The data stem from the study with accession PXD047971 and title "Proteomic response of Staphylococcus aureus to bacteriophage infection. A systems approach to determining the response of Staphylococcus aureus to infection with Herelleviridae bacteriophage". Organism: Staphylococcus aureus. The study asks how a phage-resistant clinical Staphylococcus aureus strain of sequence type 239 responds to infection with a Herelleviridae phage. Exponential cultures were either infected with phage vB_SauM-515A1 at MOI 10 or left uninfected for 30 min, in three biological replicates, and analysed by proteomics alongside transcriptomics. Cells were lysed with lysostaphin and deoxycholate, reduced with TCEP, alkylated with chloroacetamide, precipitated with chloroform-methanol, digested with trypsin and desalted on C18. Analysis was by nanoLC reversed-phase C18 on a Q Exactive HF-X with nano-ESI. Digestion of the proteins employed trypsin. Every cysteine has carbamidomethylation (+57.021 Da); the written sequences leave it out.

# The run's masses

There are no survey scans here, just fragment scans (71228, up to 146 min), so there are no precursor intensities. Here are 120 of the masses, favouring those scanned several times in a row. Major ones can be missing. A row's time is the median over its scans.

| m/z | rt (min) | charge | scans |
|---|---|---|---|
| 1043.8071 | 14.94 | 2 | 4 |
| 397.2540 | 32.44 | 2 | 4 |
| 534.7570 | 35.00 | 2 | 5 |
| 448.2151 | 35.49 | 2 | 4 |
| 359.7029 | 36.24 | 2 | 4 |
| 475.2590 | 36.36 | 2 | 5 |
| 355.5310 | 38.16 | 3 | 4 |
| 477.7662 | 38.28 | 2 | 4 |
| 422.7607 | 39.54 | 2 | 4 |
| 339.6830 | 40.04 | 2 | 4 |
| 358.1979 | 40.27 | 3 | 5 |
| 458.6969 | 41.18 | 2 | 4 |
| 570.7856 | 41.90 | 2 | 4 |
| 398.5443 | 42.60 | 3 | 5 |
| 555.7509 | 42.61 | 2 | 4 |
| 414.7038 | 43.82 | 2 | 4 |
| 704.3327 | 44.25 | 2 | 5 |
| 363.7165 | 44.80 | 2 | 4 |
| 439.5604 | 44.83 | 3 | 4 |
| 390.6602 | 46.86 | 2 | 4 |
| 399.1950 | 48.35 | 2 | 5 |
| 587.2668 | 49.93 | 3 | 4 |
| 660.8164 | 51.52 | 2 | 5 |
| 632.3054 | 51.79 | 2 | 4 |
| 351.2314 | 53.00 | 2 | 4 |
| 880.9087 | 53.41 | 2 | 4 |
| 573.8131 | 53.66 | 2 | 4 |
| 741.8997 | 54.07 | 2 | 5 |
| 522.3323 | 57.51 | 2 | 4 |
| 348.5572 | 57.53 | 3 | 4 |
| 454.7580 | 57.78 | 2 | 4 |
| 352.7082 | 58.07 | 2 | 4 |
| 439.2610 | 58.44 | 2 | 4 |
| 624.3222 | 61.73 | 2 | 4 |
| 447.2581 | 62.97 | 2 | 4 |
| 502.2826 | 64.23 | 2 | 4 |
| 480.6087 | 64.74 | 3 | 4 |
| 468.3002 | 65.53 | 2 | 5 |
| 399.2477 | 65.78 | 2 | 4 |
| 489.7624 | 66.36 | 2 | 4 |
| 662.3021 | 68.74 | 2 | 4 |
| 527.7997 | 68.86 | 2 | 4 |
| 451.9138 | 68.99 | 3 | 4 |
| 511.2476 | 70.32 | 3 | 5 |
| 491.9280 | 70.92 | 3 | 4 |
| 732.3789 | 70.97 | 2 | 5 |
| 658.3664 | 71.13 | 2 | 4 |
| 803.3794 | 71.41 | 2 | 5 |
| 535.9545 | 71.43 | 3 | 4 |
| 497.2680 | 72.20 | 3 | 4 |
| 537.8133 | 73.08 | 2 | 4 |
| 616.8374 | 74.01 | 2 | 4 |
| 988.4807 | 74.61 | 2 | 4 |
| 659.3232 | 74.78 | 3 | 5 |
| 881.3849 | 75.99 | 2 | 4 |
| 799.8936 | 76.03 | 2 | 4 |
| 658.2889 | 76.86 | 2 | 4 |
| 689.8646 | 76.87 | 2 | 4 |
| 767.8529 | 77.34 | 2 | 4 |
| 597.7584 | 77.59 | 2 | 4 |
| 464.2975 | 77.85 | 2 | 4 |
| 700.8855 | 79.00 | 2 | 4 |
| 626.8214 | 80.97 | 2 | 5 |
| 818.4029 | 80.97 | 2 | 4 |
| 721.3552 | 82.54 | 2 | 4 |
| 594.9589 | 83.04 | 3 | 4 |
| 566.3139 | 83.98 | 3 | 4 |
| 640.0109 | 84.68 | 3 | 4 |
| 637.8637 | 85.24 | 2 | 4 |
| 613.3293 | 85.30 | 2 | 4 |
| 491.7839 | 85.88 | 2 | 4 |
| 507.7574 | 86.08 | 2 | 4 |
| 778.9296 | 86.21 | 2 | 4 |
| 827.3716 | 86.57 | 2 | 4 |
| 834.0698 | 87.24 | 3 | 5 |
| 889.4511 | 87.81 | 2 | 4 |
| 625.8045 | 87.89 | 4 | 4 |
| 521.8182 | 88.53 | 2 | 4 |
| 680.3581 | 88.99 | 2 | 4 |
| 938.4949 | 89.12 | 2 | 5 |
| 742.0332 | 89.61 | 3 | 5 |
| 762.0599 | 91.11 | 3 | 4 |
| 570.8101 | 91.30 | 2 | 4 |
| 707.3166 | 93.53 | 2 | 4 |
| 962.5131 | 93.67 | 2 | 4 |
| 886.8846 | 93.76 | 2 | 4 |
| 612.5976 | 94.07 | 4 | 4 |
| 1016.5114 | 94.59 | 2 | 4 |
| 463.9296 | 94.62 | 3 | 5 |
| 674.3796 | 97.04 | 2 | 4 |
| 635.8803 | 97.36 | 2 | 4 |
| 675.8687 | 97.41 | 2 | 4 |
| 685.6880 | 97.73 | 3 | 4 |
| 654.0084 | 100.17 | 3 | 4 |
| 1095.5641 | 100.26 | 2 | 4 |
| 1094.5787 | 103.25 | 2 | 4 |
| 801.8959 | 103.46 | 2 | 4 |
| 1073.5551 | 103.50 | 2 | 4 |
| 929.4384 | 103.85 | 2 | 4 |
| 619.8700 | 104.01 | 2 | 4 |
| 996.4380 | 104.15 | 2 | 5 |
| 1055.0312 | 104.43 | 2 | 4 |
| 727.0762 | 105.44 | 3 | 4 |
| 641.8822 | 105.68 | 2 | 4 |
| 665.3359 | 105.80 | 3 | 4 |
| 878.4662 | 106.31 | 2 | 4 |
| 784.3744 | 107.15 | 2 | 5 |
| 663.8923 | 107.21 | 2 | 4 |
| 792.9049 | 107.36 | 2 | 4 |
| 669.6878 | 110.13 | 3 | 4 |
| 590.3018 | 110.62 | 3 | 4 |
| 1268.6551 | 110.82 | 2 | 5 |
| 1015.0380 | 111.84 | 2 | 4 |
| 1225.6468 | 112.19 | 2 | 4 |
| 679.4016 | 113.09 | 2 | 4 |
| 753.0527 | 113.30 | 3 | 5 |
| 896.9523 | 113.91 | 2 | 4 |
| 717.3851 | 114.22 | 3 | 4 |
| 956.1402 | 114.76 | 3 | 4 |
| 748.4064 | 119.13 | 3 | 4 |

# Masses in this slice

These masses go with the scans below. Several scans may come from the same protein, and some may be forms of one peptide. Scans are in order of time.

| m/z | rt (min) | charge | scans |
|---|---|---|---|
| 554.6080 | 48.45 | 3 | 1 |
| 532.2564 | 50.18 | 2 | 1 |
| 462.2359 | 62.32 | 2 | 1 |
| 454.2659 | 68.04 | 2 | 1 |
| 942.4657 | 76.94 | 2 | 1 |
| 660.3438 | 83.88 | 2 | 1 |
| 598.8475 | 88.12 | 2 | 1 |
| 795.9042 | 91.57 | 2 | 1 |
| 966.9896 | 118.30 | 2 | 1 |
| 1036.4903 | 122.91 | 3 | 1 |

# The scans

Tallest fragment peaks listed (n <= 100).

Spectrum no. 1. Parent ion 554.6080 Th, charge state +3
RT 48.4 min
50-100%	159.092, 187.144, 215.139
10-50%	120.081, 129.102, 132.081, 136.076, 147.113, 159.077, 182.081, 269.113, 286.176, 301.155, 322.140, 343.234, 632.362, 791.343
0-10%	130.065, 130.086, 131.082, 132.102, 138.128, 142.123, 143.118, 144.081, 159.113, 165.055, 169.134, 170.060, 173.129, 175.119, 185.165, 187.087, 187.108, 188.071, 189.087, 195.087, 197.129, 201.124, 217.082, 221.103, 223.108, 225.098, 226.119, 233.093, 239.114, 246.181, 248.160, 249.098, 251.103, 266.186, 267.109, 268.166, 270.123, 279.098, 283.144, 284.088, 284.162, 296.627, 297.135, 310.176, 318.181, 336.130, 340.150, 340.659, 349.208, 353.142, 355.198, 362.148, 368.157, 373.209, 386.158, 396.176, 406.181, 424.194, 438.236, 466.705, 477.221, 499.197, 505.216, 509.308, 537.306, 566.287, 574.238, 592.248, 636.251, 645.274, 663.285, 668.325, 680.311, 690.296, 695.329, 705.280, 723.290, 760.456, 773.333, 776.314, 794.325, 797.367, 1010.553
Proposed sequence: VSEGDYSYKPSVTTK at M+1 - 85%
Protein: Sensor protein SrrB (srrB, Q9L523)
Explained peaks: {"y1-H2O": 129.10, "y1-NH3": 130.09, "imm(Y)": 136.08, "y1": 147.11, "a2": 159.11, "b2": 187.11, "y2": 248.16, "y3": 349.21, "y6": 632.36, "y7": 760.46, "y9": 1010.55}

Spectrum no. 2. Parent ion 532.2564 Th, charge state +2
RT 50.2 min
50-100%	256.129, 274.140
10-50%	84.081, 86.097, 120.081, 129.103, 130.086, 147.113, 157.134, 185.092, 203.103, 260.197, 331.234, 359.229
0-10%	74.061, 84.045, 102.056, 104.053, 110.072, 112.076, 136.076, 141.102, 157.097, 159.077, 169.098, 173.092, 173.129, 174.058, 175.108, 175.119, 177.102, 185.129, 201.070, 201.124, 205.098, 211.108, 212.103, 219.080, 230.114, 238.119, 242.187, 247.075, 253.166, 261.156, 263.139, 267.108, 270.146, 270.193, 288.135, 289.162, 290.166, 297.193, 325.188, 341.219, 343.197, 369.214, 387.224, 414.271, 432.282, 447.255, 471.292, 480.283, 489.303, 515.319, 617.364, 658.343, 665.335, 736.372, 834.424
Proposed sequence: MDAEGLSVNK - 45%
Protein: Sensor protein SrrB (srrB, Q9L523), if the peptide is right
Explained peaks: {"imm(E-H2O)": 84.05, "imm(K-NH3)": 84.08, "imm(L/I)": 86.10, "imm(E)": 102.06, "imm(M)": 104.05, "y1-H2O": 129.10, "y1-NH3": 130.09, "y1": 147.11, "a2": 219.08, "b2": 247.08, "y2": 261.16, "y3-NH3": 343.20, "y4": 447.26, "y6": 617.36}

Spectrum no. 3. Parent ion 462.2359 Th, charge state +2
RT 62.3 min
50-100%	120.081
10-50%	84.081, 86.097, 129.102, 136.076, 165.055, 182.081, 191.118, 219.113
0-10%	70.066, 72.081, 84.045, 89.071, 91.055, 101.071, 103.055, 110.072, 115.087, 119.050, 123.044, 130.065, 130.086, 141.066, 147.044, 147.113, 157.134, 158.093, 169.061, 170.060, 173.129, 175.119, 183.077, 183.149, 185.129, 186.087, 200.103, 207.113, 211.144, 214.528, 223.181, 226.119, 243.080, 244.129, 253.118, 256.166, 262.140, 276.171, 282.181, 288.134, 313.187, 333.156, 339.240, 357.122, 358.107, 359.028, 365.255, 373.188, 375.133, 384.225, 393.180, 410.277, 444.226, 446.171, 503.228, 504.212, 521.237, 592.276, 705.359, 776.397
Proposed sequence: FALAQMDK - 99%
Protein: Pheromone autoinducer 2 transporter (SALFYP88_02069, A0A6N3DWB5)
Explained peaks: {"imm(Q-NH3)": 84.05, "imm(K-NH3)": 84.08, "imm(L/I)": 86.10, "imm(Q)": 101.07, "imm(F)": 120.08, "y1-H2O": 129.10, "y1-NH3": 130.09, "y1": 147.11, "internal-AL-CO": 157.13, "internal-AL": 185.13, "a2": 191.12, "internal-AQ": 200.10, "b2": 219.11, "y2-H2O": 244.13, "internal-ALA": 256.17, "y2": 262.14, "internal-LAQ": 313.19, "internal-QMD": 375.13, "internal-ALAQ": 384.23, "y3": 393.18, "internal-LAQM": 444.23, "internal-AQMD": 446.17, "y4-H2O": 503.23, "y4-NH3": 504.21, "y4": 521.24, "y5": 592.28, "y6": 705.36, "y7": 776.40}

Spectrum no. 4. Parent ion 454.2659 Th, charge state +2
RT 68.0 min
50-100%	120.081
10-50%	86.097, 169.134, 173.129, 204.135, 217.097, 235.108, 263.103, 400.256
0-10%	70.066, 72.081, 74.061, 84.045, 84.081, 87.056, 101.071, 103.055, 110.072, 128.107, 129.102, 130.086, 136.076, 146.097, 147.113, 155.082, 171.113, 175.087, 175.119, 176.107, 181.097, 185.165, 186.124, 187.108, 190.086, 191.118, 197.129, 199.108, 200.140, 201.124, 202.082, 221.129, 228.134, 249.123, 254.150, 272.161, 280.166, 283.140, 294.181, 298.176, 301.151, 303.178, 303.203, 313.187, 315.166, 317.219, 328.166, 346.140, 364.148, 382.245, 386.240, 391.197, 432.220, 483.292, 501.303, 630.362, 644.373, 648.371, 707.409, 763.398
Proposed sequence: TVVSNIFK - 90%
Protein: Pheromone autoinducer 2 transporter (SALFYP88_02069, A0A6N3DWB5)
Explained peaks: {"imm(V)": 72.08, "a1": 74.06, "imm(K-NH3)": 84.08, "imm(L/I)": 86.10, "imm(N)": 87.06, "imm(F)": 120.08, "y1-H2O": 129.10, "y1-NH3": 130.09, "y1": 147.11, "a2": 173.13, "internal-VS": 187.11, "internal-NI-CO": 200.14, "b2": 201.12, "internal-SN": 202.08, "internal-NI": 228.13, "internal-VSN-H2O": 283.14, "y2": 294.18, "internal-VSN": 301.15, "internal-SNI": 315.17, "y6": 707.41}

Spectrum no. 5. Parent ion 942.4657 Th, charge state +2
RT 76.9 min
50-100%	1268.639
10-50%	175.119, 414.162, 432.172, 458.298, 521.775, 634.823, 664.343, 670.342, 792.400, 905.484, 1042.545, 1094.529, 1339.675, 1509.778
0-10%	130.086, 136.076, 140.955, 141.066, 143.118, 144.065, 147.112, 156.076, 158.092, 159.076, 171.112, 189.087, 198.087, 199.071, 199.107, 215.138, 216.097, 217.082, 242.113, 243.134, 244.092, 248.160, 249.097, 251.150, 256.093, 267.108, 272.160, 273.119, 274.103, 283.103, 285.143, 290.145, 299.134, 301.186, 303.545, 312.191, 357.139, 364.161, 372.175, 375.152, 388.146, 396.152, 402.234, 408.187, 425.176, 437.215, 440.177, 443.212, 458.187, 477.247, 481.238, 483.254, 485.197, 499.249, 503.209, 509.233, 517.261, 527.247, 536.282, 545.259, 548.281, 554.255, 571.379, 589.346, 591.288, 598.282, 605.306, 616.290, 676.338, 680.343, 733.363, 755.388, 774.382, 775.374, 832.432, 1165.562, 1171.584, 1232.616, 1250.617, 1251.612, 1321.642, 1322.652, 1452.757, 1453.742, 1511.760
Proposed sequence: DTGTGIAPEHLQQVFDR - 99%
Protein: Sensor protein SrrB (srrB, Q9L523)
Explained peaks: {"internal-TG-H2O": 141.07, "internal-GI-CO": 143.12, "y1-NH3": 158.09, "internal-TG": 159.08, "internal-GI": 171.11, "y1": 175.12, "a2": 189.09, "internal-GTG-H2O": 198.09, "b2-H2O": 199.07, "internal-GTG": 216.10, "b2": 217.08, "internal-EH-H2O": 249.10, "internal-HL": 251.15, "b3-H2O": 256.09, "internal-EH": 267.11, "internal-TGI": 272.16, "y2-NH3": 273.12, "b3": 274.10, "y2": 290.15, "b4-H2O": 357.14, "internal-PEH": 364.16, "b4": 375.15, "b5-H2O": 414.16, "b5": 432.17, "y3": 437.22, "internal-PEHL": 477.25, "a6": 517.26, "y8(2+)": 521.78, "b6-H2O": 527.25, "y4": 536.28, "b6": 545.26, "b7-H2O": 598.28, "internal-PEHLQ": 605.31, "b7": 616.29, "y10(2+)": 634.82, "y5": 664.34, "y11(2+)": 670.34, "internal-PEHLQQ": 733.36, "y13(2+)": 755.39, "y6-H2O": 774.38, "y6-NH3": 775.37, "y6": 792.40, "y7": 905.48, "y8": 1042.55, "y9": 1171.58, "y10-H2O": 1250.62, "y10-NH3": 1251.61, "y10": 1268.64, "y11-NH3": 1322.65, "y11": 1339.68, "y12": 1452.76, "y13": 1509.78}

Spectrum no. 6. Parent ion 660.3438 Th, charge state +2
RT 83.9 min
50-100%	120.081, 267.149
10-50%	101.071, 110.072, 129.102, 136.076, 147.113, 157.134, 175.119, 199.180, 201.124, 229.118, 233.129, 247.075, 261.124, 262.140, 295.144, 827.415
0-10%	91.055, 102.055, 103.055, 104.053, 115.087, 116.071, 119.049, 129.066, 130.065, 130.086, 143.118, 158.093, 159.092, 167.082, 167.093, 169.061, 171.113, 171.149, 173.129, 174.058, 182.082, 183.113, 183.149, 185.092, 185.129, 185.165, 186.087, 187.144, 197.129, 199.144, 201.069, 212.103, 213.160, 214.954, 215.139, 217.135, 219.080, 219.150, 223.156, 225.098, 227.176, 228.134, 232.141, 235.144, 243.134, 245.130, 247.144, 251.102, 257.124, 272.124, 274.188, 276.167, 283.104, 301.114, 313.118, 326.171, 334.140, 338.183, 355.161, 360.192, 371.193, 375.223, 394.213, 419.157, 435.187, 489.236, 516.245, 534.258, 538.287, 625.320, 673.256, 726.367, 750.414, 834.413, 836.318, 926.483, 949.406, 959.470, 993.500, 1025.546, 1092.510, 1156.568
Proposed sequence: FFVVTTSYIDK - 90%
Protein: Sensor protein SrrB (srrB, Q9L523)
Explained peaks: {"imm(F)": 120.08, "y1-H2O": 129.10, "y1-NH3": 130.09, "imm(Y)": 136.08, "y1": 147.11, "y2": 262.14, "a2": 267.15, "b2": 295.14, "y3": 375.22, "b3": 394.21, "y4": 538.29, "y5": 625.32, "y6": 726.37, "y7": 827.42, "y8": 926.48, "y9": 1025.55}

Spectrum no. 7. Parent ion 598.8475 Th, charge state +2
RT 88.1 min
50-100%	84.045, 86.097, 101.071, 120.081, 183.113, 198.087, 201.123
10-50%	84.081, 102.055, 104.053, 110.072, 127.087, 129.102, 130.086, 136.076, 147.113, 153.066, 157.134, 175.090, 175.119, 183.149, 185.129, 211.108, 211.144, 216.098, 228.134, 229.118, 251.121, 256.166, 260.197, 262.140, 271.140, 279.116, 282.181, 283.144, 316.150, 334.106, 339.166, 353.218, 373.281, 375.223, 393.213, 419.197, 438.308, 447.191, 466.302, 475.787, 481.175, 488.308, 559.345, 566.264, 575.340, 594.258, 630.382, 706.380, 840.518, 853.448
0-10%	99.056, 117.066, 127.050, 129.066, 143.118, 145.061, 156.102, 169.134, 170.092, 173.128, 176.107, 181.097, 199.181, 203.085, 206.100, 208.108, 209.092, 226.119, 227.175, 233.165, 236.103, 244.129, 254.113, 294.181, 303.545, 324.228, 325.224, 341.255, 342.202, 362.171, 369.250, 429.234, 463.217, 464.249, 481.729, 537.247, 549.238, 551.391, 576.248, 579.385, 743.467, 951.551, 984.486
Proposed sequence: EVQPIAALLDK - 99%
Protein: Sensor protein SrrB (srrB, Q9L523)
Explained peaks: {"imm(E-H2O)": 84.05, "imm(K-NH3)": 84.08, "imm(L/I)": 86.10, "imm(Q)": 101.07, "a1": 102.06, "y1-H2O": 129.10, "y1-NH3": 130.09, "y1": 147.11, "a2": 201.12, "b2-H2O": 211.11, "b2": 229.12, "y2-H2O": 244.13, "internal-IAA": 256.17, "y2": 262.14, "internal-PIA": 282.18, "b3-H2O": 339.17, "internal-LLD": 342.20, "internal-PIAA": 353.22, "internal-IAAL": 369.25, "y3": 375.22, "internal-PIAAL": 466.30, "y9-H2O(2+)": 475.79, "y4": 488.31, "y5": 559.35, "internal-PIAALL": 579.39, "y6": 630.38, "y7": 743.47, "y8": 840.52, "y9-NH3": 951.55}

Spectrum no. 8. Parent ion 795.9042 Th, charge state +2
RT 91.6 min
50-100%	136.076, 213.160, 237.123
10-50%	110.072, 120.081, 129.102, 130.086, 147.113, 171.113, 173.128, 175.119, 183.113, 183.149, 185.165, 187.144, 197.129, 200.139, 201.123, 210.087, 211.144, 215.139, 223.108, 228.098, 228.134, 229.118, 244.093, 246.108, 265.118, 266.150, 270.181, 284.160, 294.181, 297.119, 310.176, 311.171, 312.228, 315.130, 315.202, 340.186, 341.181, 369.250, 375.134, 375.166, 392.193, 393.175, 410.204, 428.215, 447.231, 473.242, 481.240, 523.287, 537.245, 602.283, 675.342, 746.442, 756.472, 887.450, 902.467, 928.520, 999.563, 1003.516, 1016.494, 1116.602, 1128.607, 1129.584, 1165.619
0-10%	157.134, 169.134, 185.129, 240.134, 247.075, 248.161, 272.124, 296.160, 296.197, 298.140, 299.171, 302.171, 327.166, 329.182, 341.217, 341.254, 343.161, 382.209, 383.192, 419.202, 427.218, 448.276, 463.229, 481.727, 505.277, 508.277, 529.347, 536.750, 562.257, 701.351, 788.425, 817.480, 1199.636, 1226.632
Proposed sequence: MDQVLTNLIDNASR at M+1 - 90%
Protein: Sensor protein SrrB (srrB, Q9L523)
Explained peaks: {"y1": 175.12, "b2": 247.08, "b3": 375.13, "y4": 447.23, "y5": 562.26, "y6": 675.34, "y7": 788.43, "y8": 902.47, "y9": 1003.52, "y10": 1116.60}

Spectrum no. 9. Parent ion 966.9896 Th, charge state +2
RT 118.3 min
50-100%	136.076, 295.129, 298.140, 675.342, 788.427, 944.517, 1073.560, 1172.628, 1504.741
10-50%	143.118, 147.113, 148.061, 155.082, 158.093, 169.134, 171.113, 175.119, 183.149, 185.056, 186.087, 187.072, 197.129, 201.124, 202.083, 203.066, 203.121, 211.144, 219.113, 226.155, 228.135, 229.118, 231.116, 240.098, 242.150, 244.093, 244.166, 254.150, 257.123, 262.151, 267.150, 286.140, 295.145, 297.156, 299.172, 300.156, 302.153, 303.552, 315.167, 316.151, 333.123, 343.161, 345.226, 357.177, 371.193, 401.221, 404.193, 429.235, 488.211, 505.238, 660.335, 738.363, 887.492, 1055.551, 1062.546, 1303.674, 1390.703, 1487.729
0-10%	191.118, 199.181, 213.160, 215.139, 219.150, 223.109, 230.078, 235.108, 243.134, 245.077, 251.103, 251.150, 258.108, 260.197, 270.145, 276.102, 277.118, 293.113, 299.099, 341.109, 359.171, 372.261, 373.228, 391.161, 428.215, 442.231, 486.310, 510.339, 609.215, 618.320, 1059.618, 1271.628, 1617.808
Proposed sequence: DSLINSMVEGVLGINESR - 99%
Protein: Sensor protein SrrB (srrB, Q9L523)
Explained peaks: {"internal-LG-CO": 143.12, "y1-NH3": 158.09, "internal-LG": 171.11, "y1": 175.12, "b2-H2O": 185.06, "internal-EG": 187.07, "internal-SL": 201.12, "internal-NS": 202.08, "b2": 203.07, "internal-MV-CO": 203.12, "internal-VL": 213.16, "internal-IN": 228.14, "internal-VE": 229.12, "internal-MV": 231.12, "internal-NE": 244.09, "y2": 262.15, "internal-VEG": 286.14, "internal-INS-H2O": 297.16, "b3-H2O": 298.14, "internal-INS": 315.17, "b3": 316.15, "internal-NSM": 333.12, "internal-INE": 357.18, "b4": 429.24, "y4-NH3": 488.21, "y4": 505.24, "y5": 618.32, "y6": 675.34, "y7": 788.43, "y8": 887.49, "y9": 944.52, "y10-H2O": 1055.55, "y10": 1073.56, "y11": 1172.63, "y12": 1303.67, "y13": 1390.70, "y14-NH3": 1487.73, "y14": 1504.74}

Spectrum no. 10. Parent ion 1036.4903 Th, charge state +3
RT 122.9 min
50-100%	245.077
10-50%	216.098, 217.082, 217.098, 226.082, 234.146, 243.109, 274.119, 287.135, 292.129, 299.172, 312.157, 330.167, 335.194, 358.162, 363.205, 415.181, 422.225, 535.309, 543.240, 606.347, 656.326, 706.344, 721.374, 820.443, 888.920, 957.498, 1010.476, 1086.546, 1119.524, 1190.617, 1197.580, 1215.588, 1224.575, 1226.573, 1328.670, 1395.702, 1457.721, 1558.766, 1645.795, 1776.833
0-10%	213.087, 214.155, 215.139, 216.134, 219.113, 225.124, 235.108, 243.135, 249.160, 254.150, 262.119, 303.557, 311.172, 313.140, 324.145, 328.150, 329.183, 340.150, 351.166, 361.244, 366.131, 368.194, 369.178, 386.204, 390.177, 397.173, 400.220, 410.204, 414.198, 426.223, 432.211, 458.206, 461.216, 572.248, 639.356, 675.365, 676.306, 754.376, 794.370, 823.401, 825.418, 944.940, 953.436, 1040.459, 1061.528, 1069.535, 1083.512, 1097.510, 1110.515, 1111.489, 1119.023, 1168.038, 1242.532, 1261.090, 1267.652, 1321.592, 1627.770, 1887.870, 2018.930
Proposed sequence: DEIGQLSQAFNQMSTEIEEHVDALSTSK - 99%
Protein: Sensor protein SrrB (srrB, Q9L523)
Explained peaks: {"internal-EI-CO": 215.14, "internal-SQ": 216.10, "y2-H2O": 216.13, "a2": 217.08, "internal-AF": 219.11, "internal-EI-H2O": 225.12, "y2": 234.15, "internal-NQ": 243.11, "internal-EI": 243.14, "b2": 245.08, "internal-FN": 262.12, "internal-SQA": 287.14, "internal-IGQ": 299.17, "internal-QLS-H2O": 311.17, "internal-QLS": 329.18, "a3": 330.17, "y3": 335.19, "b3-H2O": 340.15, "b3": 358.16, "internal-GQLS": 386.20, "internal-FNQ": 390.18, "b4-H2O": 397.17, "internal-LSQA": 400.22, "b4": 415.18, "y4": 422.23, "internal-QAFN": 461.22, "y5": 535.31, "b5": 543.24, "y6": 606.35, "b6": 656.33, "y7": 721.37, "y8": 820.44, "y15(2+)": 823.40, "y16(2+)": 888.92, "y9": 957.50, "y19(2+)": 1083.51, "y10": 1086.55, "y20-NH3(2+)": 1110.52, "y20(2+)": 1119.02, "y20(2+) iso1": 1119.52, "y11-H2O": 1197.58, "y11": 1215.59, "y22(2+)": 1226.57, "y12": 1328.67, "y13": 1457.72, "y14": 1558.77, "y15-H2O": 1627.77, "y15": 1645.80, "y16": 1776.83, "y17-NH3": 1887.87, "y18": 2018.93}

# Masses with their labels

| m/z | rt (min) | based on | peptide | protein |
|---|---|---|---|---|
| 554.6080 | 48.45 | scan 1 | VSEGDYSYKPSVTTK at M+1 | srrB |
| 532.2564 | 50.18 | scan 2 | MDAEGLSVNK (only a guess) | srrB, if the peptide is right |
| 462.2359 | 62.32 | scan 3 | FALAQMDK | Pheromone autoinducer 2 transporter (A0A6N3DWB5) |
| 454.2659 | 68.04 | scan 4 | TVVSNIFK | Pheromone autoinducer 2 transporter (A0A6N3DWB5) |
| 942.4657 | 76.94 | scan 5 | DTGTGIAPEHLQQVFDR | srrB |
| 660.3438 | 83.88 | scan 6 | FFVVTTSYIDK | srrB |
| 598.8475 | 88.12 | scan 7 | EVQPIAALLDK | srrB |
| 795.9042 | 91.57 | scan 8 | MDQVLTNLIDNASR at M+1 | srrB |
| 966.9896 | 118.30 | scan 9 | DSLINSMVEGVLGINESR | srrB |
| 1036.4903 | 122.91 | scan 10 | DEIGQLSQAFNQMSTEIEEHVDALSTSK | srrB |

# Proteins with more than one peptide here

- Scans 1, 5, 6, 7, 8, 9 and 10: 7 peptides of Sensor protein SrrB (srrB, Q9L523). These scans cover residues 213-255, 259-276, 324-334, 433-443, 476-489 and 514-530 of its 583 residues. Scan 2 may belong here too.
- Scans 3 and 4: 2 peptides of Pheromone autoinducer 2 transporter (SALFYP88_02069, A0A6N3DWB5). These scans cover residues 118-125 and 339-346 of its 361 residues.